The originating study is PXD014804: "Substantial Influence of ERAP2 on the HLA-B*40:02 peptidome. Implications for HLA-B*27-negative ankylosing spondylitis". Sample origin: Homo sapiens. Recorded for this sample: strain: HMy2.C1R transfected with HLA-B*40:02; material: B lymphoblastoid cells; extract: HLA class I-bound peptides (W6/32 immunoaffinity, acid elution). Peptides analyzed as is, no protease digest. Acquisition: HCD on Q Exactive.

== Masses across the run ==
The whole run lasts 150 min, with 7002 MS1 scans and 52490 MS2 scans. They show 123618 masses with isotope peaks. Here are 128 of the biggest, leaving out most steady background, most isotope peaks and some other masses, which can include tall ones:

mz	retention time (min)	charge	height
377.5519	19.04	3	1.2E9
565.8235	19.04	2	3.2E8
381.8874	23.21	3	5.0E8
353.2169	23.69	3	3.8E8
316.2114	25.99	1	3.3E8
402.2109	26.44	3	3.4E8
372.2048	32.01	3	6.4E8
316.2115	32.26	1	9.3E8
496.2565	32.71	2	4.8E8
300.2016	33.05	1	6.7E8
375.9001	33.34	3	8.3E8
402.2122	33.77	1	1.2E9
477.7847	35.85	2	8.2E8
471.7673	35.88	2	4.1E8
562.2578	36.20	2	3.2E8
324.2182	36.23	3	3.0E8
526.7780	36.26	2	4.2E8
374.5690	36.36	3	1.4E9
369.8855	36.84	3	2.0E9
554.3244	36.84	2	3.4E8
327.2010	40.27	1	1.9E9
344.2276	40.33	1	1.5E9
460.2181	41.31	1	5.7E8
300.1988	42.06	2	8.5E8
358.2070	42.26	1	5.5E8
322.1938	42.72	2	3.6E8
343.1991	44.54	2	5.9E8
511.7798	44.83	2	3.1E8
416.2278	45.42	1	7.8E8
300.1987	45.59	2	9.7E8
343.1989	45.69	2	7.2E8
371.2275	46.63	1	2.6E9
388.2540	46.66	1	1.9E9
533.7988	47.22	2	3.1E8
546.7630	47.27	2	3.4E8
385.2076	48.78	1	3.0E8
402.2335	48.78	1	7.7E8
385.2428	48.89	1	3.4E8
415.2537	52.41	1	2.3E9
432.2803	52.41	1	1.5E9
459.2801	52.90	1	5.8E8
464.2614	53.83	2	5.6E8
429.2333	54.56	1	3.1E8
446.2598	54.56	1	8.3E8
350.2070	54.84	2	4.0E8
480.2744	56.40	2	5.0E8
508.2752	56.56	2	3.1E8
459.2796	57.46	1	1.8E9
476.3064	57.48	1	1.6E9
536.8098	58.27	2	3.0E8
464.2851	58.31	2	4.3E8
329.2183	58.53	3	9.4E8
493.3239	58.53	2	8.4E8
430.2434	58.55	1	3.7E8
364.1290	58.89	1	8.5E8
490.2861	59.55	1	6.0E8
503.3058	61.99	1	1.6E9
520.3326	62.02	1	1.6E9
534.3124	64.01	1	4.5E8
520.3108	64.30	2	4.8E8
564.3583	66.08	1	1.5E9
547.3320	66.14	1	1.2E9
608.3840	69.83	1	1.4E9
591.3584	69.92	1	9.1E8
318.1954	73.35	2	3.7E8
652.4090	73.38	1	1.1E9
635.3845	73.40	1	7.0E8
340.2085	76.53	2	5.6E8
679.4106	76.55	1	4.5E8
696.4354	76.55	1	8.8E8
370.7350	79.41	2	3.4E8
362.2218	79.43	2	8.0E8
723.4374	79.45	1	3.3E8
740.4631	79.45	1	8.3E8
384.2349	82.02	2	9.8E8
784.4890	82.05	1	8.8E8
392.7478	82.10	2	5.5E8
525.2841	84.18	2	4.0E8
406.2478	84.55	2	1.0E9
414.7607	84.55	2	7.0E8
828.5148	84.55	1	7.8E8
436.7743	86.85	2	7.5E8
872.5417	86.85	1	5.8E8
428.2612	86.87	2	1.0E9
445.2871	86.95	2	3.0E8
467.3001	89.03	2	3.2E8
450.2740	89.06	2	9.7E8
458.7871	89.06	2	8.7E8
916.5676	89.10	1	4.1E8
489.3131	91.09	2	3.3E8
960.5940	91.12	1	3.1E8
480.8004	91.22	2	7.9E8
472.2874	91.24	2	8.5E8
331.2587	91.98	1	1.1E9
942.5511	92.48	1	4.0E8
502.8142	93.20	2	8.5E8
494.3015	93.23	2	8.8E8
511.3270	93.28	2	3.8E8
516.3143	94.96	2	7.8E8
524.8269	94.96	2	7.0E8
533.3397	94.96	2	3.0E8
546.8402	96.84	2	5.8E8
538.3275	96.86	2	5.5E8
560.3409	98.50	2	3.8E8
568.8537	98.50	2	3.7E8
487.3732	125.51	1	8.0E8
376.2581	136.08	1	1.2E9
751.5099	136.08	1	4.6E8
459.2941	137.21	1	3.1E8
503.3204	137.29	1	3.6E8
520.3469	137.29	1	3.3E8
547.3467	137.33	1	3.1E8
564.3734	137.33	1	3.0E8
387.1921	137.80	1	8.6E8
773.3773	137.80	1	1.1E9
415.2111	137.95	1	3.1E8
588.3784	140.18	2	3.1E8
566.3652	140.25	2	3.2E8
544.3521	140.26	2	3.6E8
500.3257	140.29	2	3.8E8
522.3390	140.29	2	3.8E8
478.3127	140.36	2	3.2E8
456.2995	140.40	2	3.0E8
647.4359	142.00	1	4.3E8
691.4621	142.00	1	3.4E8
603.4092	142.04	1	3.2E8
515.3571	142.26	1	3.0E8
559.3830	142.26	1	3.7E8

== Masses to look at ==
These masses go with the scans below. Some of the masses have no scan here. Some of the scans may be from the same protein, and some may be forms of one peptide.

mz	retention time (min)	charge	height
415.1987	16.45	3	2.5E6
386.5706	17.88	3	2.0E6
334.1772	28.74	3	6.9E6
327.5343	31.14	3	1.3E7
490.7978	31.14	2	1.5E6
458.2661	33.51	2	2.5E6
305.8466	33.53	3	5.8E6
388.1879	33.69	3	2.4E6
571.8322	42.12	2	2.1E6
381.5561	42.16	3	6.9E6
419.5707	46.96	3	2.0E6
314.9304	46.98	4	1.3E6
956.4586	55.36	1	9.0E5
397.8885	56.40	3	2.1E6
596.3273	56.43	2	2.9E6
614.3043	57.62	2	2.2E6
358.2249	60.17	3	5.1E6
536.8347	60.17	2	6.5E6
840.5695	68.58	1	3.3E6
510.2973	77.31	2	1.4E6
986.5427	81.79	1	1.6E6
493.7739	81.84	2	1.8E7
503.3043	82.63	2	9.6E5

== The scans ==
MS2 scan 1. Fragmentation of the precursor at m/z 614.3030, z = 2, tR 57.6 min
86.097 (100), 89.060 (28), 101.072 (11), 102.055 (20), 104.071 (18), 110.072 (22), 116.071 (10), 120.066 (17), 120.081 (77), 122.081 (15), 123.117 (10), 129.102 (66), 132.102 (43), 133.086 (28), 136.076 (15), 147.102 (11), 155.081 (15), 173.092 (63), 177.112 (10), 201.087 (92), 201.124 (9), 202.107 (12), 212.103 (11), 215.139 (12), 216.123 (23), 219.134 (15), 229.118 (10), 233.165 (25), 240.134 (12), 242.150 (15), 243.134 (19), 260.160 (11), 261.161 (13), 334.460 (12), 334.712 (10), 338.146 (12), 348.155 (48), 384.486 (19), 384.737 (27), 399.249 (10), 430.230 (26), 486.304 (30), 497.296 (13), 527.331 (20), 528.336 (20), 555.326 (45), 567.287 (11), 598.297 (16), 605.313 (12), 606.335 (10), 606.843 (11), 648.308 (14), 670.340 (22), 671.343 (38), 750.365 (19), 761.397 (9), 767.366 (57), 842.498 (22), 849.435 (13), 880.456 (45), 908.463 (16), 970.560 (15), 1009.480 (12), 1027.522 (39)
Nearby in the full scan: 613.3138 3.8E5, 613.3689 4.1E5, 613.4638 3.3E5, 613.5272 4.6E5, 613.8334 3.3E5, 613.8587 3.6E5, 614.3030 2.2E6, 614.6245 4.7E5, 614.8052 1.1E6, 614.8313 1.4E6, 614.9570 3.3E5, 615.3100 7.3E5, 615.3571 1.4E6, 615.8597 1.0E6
Ion assignments: 120.066 [y1], 219.134 [y2], 430.230 [y4], 567.287 [y5], 767.366 [y7], 880.456 [y8], 1027.522 [y9], 201.087 [b2], 348.155 [b3], 1009.480 [b9], 102.055 [y1-H2O], 201.124 [y2-H2O], 173.092 [a2], 212.103 [int PN], 233.165 [int FL-CO], 261.161 [int FL], 338.146 [int AEH], 86.097 [imm. L/I], 110.072 [imm. H], 120.081 [imm. F]
Ranking:
- AEFLAEHPNVT - confident
From: DNA dC->dU-editing enzyme APOBEC-3F (APOBEC3F, Q8IUX4)

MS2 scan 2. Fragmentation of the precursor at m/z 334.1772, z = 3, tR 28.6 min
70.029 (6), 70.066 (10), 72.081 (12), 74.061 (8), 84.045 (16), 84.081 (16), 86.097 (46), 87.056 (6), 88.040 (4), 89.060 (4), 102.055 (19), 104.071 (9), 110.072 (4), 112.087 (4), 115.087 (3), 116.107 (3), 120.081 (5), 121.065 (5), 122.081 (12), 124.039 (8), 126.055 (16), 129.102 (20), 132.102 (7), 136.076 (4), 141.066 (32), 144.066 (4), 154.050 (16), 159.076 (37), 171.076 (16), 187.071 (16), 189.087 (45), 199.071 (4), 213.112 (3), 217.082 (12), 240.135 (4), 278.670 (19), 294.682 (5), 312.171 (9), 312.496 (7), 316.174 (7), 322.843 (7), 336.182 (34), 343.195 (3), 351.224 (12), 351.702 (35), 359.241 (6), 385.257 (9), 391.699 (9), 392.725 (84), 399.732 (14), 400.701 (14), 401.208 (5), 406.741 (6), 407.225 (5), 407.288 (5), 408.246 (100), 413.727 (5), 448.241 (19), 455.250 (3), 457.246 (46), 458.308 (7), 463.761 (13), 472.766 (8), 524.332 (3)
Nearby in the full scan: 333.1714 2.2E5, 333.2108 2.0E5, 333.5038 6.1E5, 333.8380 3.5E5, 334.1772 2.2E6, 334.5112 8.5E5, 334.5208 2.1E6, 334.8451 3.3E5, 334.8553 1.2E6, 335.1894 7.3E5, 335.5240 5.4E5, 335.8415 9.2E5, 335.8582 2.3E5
Ion assignments: 132.102 [y1], 385.257 [y3], 392.725 [y7++], 457.246 [y8++], 217.082 [b2], 524.332 [y4-NH3], 448.241 [y8-H2O++], 199.071 [b2-H2O], 189.087 [a2], 70.066 [imm. P], 84.045 [imm. E-H2O], 86.097 [imm. L/I], 88.040 [imm. D], 102.055 [imm. E], 112.087 [imm. R-NH3]
Ranking:
- SEDGARPRL - leaning
From: Aryl hydrocarbon receptor repressor (AHRR, A9YTQ3), if the peptide is right

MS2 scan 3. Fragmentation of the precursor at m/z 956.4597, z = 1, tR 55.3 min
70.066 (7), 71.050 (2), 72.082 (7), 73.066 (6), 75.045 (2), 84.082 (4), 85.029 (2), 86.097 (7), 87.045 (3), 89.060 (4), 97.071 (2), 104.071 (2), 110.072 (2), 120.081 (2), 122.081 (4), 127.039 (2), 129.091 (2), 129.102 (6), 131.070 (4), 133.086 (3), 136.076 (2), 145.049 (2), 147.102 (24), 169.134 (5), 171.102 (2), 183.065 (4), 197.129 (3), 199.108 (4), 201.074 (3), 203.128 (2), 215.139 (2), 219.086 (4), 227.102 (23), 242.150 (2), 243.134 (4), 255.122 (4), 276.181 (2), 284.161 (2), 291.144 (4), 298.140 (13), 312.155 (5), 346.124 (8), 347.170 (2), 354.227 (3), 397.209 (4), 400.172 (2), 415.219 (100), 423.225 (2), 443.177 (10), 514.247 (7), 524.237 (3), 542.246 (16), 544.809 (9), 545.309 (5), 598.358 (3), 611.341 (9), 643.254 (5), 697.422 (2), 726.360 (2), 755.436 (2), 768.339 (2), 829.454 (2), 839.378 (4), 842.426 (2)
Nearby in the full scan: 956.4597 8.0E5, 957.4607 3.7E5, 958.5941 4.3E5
Ion assignments: 415.219 [y4], 611.341 [y6], 726.360 [y7], 346.124 [b3], 443.177 [b4], 542.246 [b5], 768.339 [b7], 839.378 [b8], 397.209 [y4-H2O], 524.237 [b5-H2O], 514.247 [a5], 169.134 [int PV-CO], 197.129 [int PV], 199.108 [int PE-CO], 227.102 [int PE], 298.140 [int PEA], 312.155 [int DPV], 423.225 [int PVPE], 70.066 [imm. P], 72.082 [imm. V]
Ranking:
- TEDPVPEAV - confident
From: COMM domain-containing protein 7 (COMMD7, Q86VX2)

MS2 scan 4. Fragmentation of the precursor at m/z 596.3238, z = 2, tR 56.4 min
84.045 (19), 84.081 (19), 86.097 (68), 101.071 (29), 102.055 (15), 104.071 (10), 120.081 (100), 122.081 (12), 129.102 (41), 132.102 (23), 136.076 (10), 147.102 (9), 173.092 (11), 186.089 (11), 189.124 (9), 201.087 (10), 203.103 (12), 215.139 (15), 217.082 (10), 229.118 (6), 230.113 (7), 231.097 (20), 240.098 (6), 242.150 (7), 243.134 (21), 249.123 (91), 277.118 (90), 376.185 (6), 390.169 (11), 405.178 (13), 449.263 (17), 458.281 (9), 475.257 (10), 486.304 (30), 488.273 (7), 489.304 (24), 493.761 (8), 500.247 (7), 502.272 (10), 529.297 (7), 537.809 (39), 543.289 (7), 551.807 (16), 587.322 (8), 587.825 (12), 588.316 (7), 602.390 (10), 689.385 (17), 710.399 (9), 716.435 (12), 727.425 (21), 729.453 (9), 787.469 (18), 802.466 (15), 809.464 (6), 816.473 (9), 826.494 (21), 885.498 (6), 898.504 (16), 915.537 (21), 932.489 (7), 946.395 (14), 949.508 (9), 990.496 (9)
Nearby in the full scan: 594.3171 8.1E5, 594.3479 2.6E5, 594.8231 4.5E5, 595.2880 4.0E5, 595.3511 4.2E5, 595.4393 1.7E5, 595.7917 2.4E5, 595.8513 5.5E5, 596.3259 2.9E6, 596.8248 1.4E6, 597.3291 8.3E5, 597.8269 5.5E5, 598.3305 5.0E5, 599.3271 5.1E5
Ion assignments: 132.102 [y1], 489.304 [y4], 602.390 [y5], 716.435 [y6], 787.469 [y7], 915.537 [y8], 277.118 [b2], 405.178 [b3], 932.489 [b8], 242.150 [y2-H2O], 243.134 [y2-NH3], 898.504 [y8-NH3], 449.263 [y8-H2O++], 249.123 [a2], 587.322 [prec-H2O++], 186.089 [int AN], 230.113 [int TQ], 84.045 [imm. E-H2O], 84.081 [imm. K-NH3], 86.097 [imm. L/I], 101.071 [imm. Q], 102.055 [imm. E], 120.081 [imm. F]
Ranking:
- FEQANIKTQL - confident
From: Nucleoporin p54 (NUP54, Q7Z3B4)

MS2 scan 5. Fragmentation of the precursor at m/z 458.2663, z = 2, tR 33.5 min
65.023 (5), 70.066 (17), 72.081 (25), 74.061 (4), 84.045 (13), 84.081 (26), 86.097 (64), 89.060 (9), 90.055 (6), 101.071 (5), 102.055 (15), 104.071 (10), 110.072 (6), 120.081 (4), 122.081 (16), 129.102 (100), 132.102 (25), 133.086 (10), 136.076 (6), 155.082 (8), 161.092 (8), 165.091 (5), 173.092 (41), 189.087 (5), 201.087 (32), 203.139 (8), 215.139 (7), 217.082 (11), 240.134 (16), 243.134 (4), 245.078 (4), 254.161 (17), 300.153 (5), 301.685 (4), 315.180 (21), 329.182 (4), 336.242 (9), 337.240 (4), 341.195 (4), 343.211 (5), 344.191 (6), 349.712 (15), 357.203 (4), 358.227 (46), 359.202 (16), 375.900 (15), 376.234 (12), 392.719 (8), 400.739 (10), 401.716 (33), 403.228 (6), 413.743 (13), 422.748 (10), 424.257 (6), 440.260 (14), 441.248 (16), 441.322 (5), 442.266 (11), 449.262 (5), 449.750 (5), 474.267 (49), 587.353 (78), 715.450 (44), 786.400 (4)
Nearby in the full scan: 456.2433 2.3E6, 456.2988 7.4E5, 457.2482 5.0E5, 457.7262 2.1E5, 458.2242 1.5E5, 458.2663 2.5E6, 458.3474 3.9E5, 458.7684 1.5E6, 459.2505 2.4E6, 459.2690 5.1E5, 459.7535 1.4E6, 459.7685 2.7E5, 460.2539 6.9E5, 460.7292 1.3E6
Ion assignments: 132.102 [y1], 403.228 [y3], 474.267 [y4], 587.353 [y5], 715.450 [y6], 358.227 [y6++], 422.748 [y7++], 201.087 [b2], 329.182 [b3], 442.266 [b4], 392.719 [b7++], 349.712 [y6-NH3++], 413.743 [y7-H2O++], 424.257 [b4-H2O], 173.092 [a2], 449.262 [prec-H2O++], 449.750 [prec-NH3++], 84.045 [imm. E-H2O], 84.081 [imm. K-NH3], 86.097 [imm. L/I], 102.055 [imm. E]
Ranking:
- AEKLARDL - fairly confident
- AEKLDRLA - doubtful
From: Cell division control protein 42 homolog (CDC42, P60953)

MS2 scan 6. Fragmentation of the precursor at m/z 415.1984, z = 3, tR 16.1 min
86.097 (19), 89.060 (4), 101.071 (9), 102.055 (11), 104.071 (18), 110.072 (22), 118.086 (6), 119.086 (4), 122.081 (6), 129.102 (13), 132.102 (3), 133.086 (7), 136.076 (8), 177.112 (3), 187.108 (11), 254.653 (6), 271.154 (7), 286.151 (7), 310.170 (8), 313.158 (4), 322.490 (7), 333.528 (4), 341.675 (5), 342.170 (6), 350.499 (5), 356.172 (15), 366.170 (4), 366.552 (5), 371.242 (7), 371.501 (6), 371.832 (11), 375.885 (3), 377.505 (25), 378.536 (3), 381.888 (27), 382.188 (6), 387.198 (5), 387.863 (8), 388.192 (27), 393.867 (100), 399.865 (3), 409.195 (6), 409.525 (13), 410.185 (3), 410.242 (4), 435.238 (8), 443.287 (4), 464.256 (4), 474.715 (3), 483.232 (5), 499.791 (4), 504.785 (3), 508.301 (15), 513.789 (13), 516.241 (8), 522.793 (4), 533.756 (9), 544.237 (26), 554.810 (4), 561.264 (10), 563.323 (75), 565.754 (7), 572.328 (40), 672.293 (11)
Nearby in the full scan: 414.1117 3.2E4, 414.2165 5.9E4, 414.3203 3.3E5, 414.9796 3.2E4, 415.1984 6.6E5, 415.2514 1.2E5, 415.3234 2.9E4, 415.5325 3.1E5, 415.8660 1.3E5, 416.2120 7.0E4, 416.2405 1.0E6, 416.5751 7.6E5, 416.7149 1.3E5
Ion assignments: 132.102 [y1], 435.238 [y3], 286.151 [b2], 544.237 [b4], 672.293 [b5], 483.232 [b7++], 371.242 [y3-CH4SO], 508.301 [y4-CH4SO], 342.170 [y5-NH3++], 474.715 [b7-NH3++], 387.198 [a3], 516.241 [a4], 393.867 [prec-CH4SO+++], 409.195 [prec-H2O+++], 409.525 [prec-NH3+++], 86.097 [imm. L/I], 101.071 [imm. Q], 102.055 [imm. E], 110.072 [imm. H]
Ranking:
- REEEQHRM[+15.9949]L - confident
From: Aryl hydrocarbon receptor repressor (AHRR, A9YTQ3)

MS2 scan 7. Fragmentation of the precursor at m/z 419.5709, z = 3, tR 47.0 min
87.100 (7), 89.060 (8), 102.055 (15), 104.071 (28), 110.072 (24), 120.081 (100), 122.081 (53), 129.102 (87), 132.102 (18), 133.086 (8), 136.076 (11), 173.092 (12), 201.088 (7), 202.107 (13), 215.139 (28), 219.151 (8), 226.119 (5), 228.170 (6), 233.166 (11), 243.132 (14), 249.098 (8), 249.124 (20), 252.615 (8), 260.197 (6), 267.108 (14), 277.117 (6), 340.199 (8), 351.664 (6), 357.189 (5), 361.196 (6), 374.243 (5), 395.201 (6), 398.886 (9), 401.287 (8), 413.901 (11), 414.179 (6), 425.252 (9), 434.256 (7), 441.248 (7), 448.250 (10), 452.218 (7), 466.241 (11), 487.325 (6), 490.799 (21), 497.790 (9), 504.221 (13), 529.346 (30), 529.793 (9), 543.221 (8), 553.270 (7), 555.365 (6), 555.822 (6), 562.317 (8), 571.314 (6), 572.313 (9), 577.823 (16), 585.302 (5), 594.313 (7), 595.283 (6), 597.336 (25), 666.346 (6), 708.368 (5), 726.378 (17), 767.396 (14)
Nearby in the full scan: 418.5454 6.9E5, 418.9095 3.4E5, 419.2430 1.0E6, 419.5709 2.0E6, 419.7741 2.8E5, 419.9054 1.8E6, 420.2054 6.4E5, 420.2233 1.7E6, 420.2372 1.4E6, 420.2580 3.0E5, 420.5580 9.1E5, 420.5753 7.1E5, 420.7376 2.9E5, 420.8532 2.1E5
Ion assignments: 132.102 [y1], 260.197 [y2], 374.243 [y3], 487.325 [y4], 490.799 [y8++], 277.117 [b2], 414.179 [b3], 543.221 [b4], 249.124 [a2], 413.901 [prec-NH3+++], 102.055 [imm. E], 110.072 [imm. H], 120.081 [imm. F]
Ranking:
- FEHEVKLNKL - confident
From: V-type proton ATPase subunit d 1 (ATP6V0D1, P61421)
Apparently also in the isolation window: AERM[+15.9949]PEQIRL [z=3] - 201.088 [b2], 357.189 [b3], 401.287 [y3], 504.221 [b4], 529.346 [y4]

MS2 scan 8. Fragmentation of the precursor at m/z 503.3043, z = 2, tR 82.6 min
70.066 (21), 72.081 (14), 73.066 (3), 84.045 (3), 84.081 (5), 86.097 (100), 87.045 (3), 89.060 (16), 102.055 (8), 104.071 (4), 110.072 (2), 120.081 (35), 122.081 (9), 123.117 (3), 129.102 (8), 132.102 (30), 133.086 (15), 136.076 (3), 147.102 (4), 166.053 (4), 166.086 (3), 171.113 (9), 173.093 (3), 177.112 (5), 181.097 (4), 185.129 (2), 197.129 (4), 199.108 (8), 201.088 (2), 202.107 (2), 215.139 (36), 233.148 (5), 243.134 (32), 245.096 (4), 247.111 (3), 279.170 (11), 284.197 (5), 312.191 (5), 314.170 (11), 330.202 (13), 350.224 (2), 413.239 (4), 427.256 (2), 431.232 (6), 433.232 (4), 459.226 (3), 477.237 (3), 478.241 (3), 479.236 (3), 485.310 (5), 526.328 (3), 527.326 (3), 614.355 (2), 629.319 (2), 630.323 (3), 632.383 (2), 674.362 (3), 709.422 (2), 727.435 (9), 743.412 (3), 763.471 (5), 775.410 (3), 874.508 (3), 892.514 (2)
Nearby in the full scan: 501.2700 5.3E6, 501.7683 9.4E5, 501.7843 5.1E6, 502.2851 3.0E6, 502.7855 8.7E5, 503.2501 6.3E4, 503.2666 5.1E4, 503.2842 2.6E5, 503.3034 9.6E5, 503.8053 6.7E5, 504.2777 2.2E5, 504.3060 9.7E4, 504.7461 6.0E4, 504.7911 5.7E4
Ion assignments: 132.102 [y1], 279.170 [y2], 763.471 [y7], 892.514 [y8], 243.134 [b2], 614.355 [b6], 727.435 [b7], 874.508 [b8], 709.422 [b7-H2O], 215.139 [a2], 72.081 [imm. V], 84.045 [imm. E-H2O], 84.081 [imm. K-NH3], 86.097 [imm. L/I], 102.055 [imm. E], 120.081 [imm. F]
Ranking:
- LEKVGSIFL - confident
From: COMM domain-containing protein 7 (COMMD7, Q86VX2)

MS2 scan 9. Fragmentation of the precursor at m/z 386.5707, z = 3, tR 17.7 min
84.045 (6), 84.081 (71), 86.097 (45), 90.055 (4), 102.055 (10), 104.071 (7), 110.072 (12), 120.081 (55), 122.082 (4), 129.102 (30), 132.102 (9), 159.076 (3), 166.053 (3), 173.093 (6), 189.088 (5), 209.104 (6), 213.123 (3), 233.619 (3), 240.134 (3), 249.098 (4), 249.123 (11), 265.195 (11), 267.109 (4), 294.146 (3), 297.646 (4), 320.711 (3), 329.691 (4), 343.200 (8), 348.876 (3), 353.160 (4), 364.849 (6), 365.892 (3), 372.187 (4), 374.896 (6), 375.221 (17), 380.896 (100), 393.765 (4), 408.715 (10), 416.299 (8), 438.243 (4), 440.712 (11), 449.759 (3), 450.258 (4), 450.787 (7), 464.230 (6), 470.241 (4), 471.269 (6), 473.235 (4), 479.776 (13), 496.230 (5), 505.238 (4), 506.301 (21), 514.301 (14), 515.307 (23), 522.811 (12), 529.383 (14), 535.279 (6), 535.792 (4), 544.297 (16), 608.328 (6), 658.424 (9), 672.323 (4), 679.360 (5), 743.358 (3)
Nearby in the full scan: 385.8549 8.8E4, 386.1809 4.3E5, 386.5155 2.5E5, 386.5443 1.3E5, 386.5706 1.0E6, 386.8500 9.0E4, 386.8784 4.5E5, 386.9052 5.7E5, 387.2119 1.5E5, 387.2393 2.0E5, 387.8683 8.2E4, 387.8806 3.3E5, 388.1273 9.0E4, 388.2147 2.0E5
Ion assignments: 132.102 [y1], 416.299 [y3], 529.383 [y4], 265.195 [y4++], 658.424 [y5], 393.765 [y6++], 450.787 [y7++], 515.307 [y8++], 372.187 [b3], 449.759 [b7++], 320.711 [y5-H2O++], 506.301 [y8-H2O++], 240.134 [b2-H2O], 380.896 [prec-NH3+++], 84.045 [imm. E-H2O], 84.081 [imm. K-NH3], 86.097 [imm. L/I], 102.055 [imm. E], 450.258 [b7++ 13C]
Ranking:
- KENKELRKL - confident
From: Dynamin-like GTPase OPA1, mitochondrial (OPA1, O60313)

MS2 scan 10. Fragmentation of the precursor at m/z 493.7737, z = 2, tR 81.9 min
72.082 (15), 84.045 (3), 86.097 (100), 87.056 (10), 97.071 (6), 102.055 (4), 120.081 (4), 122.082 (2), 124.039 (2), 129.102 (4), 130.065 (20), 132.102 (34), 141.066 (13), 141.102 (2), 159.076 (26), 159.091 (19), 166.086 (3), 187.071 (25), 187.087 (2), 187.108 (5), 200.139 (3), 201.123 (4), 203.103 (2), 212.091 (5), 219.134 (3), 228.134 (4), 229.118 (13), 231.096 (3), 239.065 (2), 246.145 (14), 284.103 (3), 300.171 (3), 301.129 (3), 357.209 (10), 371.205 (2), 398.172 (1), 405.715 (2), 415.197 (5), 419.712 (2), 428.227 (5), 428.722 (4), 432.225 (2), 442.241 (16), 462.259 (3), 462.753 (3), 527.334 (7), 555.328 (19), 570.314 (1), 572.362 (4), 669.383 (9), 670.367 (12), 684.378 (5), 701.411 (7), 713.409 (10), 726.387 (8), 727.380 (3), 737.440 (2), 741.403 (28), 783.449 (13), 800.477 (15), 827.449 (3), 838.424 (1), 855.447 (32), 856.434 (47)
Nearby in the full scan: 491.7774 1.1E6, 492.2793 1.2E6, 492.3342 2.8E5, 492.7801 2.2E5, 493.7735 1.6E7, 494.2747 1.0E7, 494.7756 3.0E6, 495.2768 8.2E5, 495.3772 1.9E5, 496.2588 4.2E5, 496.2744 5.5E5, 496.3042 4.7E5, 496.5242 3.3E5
Ion assignments: 132.102 [y1], 246.145 [y2], 432.225 [y3], 701.411 [y5], 800.477 [y6], 187.071 [b2], 442.241 [b4], 555.328 [b5], 741.403 [b6], 371.205 [b6++], 855.447 [b7], 428.227 [b7++], 228.134 [y2-H2O], 229.118 [y2-NH3], 415.197 [y3-NH3], 684.378 [y5-NH3], 783.449 [y6-NH3], 838.424 [b7-NH3], 419.712 [b7-NH3++], 159.076 [a2], 527.334 [a5], 713.409 [a6], 827.449 [a7], 300.171 [int IW], 301.129 [int WN], 570.314 [int RIWN], 72.082 [imm. V], 84.045 [imm. E-H2O], 86.097 [imm. L/I], 87.056 [imm. N], 102.055 [imm. E], 159.091 [imm. W]
Ranking:
- GEVRIWNL - confident
From: DDB1- and CUL4-associated factor 13 (DCAF13, Q9NV06)

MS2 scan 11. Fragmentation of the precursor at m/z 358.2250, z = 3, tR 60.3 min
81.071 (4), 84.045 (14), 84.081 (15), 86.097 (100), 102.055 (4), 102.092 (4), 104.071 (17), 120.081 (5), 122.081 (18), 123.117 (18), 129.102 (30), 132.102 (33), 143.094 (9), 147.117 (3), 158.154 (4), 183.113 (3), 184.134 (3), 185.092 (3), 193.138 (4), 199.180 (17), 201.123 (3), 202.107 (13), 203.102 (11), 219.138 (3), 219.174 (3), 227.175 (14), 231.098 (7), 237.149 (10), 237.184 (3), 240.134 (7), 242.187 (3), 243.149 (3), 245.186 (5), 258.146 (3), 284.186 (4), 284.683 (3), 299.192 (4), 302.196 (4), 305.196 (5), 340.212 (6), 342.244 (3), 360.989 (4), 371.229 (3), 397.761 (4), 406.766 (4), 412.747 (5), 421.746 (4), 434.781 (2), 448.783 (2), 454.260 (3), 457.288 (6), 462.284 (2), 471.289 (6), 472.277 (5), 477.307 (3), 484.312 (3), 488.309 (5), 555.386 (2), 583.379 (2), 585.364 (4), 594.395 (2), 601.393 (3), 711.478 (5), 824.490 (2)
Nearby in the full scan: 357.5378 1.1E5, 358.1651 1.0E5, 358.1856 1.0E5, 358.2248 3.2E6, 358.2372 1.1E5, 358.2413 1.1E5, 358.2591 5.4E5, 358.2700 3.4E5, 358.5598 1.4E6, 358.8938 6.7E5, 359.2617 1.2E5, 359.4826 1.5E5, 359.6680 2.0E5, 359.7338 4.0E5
Ion assignments: 132.102 [y1], 488.309 [y4], 601.393 [y5], 231.098 [b2], 472.277 [b4], 585.364 [b5], 471.289 [b8++], 583.379 [y5-H2O], 477.307 [y8-H2O++], 824.490 [b7-H2O], 412.747 [b7-H2O++], 462.284 [b8-H2O++], 203.102 [a2], 371.229 [int EKL], 484.312 [int EKLL], 84.045 [imm. E-H2O], 84.081 [imm. K-NH3], 86.097 [imm. L/I], 102.055 [imm. E]
Ranking:
- TEKLLKEVL - confident
From: Leukocyte receptor cluster member 8 (LENG8, Q96PV6)

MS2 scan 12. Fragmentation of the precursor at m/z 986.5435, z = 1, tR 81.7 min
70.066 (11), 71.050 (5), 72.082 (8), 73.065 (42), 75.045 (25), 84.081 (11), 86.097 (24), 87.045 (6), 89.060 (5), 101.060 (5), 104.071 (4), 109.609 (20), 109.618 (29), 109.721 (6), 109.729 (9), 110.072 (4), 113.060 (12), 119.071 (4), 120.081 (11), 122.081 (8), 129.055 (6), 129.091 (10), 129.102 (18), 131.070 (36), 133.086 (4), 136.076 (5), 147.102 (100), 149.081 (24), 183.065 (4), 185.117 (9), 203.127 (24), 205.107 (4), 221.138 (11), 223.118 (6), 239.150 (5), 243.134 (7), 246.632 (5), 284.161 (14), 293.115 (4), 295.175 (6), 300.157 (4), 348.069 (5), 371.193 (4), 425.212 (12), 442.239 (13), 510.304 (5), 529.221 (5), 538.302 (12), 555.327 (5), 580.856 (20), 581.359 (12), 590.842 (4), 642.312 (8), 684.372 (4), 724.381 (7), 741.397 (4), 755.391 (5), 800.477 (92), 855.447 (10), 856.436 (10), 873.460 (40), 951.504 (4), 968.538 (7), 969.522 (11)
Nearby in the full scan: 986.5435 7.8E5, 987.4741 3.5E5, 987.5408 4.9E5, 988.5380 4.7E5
Same neutral mass as scan 10, in a different charge state and at about the same time. Recurring here: scan 10's b4, b5, b6, b7 and y6.
Ion assignments: 800.477 [y6], 442.239 [b4], 555.327 [b5], 741.397 [b6], 855.447 [b7], 684.372 [y5-NH3], 425.212 [b4-NH3], 538.302 [b5-NH3], 724.381 [b6-NH3], 968.538 [prec-H2O], 969.522 [prec-NH3], 72.082 [imm. V], 86.097 [imm. L/I]
Ranking:
- GEVRIWNL - confident
From: DDB1- and CUL4-associated factor 13 (DCAF13, Q9NV06)

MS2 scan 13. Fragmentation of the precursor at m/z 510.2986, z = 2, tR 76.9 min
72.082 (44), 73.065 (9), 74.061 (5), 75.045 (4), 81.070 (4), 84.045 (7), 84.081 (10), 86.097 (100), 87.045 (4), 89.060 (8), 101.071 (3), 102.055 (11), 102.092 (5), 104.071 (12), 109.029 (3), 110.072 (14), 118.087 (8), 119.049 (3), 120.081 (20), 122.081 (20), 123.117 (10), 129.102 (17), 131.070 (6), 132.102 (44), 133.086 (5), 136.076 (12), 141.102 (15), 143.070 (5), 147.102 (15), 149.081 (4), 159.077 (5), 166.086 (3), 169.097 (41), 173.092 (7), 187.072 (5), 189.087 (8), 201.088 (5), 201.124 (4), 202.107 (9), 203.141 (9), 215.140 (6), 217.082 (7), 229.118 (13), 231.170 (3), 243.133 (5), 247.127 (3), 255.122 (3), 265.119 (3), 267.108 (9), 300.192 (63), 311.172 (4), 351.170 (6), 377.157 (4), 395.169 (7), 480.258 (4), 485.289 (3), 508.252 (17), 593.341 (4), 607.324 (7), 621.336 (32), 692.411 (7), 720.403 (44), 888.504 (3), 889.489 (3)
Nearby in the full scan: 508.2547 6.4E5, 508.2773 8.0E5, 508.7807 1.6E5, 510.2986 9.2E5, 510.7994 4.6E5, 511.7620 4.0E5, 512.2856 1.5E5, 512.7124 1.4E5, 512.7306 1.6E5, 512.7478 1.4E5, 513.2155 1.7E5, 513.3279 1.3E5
Ion assignments: 132.102 [y1], 203.141 [y2], 300.192 [y3], 267.108 [b2], 395.169 [b3], 508.252 [b4], 621.336 [b5], 311.172 [b5++], 720.403 [b6], 377.157 [b3-H2O], 480.258 [a4], 593.341 [a5], 692.411 [a6], 141.102 [int PA-CO], 169.097 [int PA], 72.082 [imm. V], 84.045 [imm. E-H2O], 86.097 [imm. L/I], 101.071 [imm. Q], 102.055 [imm. E], 110.072 [imm. H]
Ranking:
- HEQILVPAL - confident
From: Arrestin domain-containing protein 1 (ARRDC1, Q8N5I2)

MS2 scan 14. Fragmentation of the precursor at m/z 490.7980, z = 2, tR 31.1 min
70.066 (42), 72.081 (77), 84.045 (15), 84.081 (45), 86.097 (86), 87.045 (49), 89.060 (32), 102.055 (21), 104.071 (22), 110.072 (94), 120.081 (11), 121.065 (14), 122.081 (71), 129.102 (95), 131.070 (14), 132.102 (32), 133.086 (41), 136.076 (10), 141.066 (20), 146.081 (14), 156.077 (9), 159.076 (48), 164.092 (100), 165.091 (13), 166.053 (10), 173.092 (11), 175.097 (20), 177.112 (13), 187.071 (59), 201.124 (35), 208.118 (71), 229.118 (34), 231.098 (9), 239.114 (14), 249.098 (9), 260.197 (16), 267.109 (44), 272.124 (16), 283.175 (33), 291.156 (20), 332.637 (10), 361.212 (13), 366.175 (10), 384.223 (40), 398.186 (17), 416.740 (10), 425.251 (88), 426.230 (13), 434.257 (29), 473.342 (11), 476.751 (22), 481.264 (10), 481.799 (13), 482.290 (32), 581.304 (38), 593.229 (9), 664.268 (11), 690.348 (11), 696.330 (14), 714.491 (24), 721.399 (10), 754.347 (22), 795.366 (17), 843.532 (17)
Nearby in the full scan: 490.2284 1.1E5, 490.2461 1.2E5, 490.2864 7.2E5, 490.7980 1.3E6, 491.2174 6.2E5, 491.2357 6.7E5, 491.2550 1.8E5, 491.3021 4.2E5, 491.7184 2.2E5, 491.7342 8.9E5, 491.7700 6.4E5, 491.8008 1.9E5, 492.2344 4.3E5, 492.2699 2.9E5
Against scan 7, the neutral mass is about 276.11 Da lighter. Recurring here: that scan's y1 and y2. Shifted by that mass: scan 7's b4 to 267.109 (b2 here).
Ion assignments: 132.102 [y1], 260.197 [y2], 714.491 [y6], 843.532 [y7], 267.109 [b2], 366.175 [b3], 721.399 [b6], 425.251 [b7++], 249.098 [b2-H2O], 416.740 [b7-NH3++], 239.114 [a2], 482.290 [prec-NH3++], 72.081 [imm. V], 84.045 [imm. E-H2O], 84.081 [imm. K-NH3], 86.097 [imm. L/I], 102.055 [imm. E], 110.072 [imm. H]
Ranking:
- HEVKLNKL - confident
From: V-type proton ATPase subunit d 1 (ATP6V0D1, P61421)

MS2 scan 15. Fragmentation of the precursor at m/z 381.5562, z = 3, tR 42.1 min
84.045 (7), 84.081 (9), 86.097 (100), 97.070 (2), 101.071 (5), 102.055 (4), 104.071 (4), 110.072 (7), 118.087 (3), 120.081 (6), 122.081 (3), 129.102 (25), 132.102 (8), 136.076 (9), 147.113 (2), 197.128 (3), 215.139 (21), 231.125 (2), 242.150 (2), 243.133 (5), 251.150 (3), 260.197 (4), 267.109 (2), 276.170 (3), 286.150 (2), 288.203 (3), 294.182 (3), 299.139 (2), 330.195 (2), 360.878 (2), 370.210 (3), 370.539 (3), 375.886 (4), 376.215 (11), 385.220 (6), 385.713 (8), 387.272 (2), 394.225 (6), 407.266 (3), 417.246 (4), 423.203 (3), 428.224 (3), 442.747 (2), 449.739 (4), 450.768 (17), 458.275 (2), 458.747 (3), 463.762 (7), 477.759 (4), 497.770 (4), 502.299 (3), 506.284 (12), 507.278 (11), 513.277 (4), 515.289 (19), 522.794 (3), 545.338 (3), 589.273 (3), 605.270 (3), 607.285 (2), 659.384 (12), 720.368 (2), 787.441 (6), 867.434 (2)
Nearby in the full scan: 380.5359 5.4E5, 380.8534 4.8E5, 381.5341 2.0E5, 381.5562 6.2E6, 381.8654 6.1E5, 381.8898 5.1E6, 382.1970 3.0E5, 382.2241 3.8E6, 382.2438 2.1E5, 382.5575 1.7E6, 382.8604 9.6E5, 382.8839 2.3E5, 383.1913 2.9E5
Ion assignments: 132.102 [y1], 288.203 [y2], 417.246 [y3], 545.338 [y4], 659.384 [y5], 330.195 [y5++], 787.441 [y6], 394.225 [y6++], 450.768 [y7++], 515.289 [y8++], 243.133 [b2], 506.284 [b8++], 385.220 [y6-H2O++], 385.713 [y6-NH3++], 497.770 [b8-NH3++], 215.139 [a2], 242.150 [int IQ], 286.150 [int ER], 84.045 [imm. E-H2O], 84.081 [imm. K-NH3], 86.097 [imm. L/I], 101.071 [imm. Q], 102.055 [imm. E]
Ranking:
- LEIQNKERL - confident
From: Centromere protein P (CENPP, Q6IPU0)

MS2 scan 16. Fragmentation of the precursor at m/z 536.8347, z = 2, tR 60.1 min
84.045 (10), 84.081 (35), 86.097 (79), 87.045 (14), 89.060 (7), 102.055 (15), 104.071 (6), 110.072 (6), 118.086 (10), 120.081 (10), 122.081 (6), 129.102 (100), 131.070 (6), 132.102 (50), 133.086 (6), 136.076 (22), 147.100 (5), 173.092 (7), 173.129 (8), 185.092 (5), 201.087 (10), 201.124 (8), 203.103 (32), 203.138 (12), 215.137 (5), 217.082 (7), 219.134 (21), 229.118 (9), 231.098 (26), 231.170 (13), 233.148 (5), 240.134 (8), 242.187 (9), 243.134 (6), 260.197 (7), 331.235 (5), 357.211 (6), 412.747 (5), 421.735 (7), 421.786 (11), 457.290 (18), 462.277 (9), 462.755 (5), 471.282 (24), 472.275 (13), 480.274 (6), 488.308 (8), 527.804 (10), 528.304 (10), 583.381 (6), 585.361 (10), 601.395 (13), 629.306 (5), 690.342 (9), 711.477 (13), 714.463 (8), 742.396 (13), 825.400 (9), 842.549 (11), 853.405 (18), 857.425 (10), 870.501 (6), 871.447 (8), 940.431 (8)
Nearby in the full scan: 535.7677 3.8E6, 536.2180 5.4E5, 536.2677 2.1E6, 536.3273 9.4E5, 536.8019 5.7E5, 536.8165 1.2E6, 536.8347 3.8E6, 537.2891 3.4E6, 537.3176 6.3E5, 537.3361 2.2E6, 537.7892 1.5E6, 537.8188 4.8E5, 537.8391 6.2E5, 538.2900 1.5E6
The same neutral mass as scan 11, in a different charge state and at about the same time. Recurring here: that scan's b2, b4, b5, b8++, y1, y4 and y5.
Ion assignments: 132.102 [y1], 231.170 [y2], 488.308 [y4], 601.395 [y5], 421.786 [y7++], 231.098 [b2], 472.275 [b4], 585.361 [b5], 471.282 [b8++], 583.381 [y5-H2O], 412.747 [b7-H2O++], 462.277 [b8-H2O++], 203.103 [a2], 357.211 [int KEV], 84.045 [imm. E-H2O], 84.081 [imm. K-NH3], 86.097 [imm. L/I], 102.055 [imm. E]
Ranking:
- TEKLLKEVL - confident
From: Leukocyte receptor cluster member 8 (LENG8, Q96PV6)

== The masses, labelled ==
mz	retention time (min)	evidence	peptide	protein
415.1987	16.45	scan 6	REEEQHRM[+15.9949]L	AHRR
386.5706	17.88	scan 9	KENKELRKL	OPA1
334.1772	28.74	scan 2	SEDGARPRL (uncertain)	AHRR, if the peptide is right
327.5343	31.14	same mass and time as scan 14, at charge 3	HEVKLNKL	ATP6V0D1
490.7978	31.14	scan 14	HEVKLNKL	ATP6V0D1
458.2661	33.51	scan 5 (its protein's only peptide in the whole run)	AEKLARDL	CDC42 (rests on one peptide)
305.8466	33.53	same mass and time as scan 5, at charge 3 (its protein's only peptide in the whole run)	AEKLARDL	CDC42 (rests on one peptide)
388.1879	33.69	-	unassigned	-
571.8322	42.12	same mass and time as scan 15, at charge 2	LEIQNKERL	CENPP
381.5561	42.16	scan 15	LEIQNKERL	CENPP
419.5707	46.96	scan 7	FEHEVKLNKL	ATP6V0D1
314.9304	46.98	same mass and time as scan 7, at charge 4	FEHEVKLNKL	ATP6V0D1
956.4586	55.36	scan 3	TEDPVPEAV	COMMD7
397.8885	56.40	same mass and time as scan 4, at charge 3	FEQANIKTQL	NUP54
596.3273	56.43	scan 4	FEQANIKTQL	NUP54
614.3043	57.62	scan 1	AEFLAEHPNVT	APOBEC3F
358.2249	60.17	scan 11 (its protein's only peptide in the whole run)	TEKLLKEVL	LENG8 (rests on one peptide)
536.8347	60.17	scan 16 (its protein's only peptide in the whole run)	TEKLLKEVL	LENG8 (rests on one peptide)
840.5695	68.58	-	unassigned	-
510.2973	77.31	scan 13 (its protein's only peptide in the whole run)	HEQILVPAL	ARRDC1 (rests on one peptide)
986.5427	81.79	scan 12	GEVRIWNL	DCAF13
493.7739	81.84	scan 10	GEVRIWNL	DCAF13
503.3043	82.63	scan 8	LEKVGSIFL	COMMD7

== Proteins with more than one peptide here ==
- Scans 3 and 8: 2 peptides of COMM domain-containing protein 7 (COMMD7, Q86VX2). These scans cover residues 7-15 and 150-158 of its 200 residues.
- Scans 7 and 14: 2 peptides of V-type proton ATPase subunit d 1 (ATP6V0D1, P61421). These scans cover residues 295-304 of its 351 residues.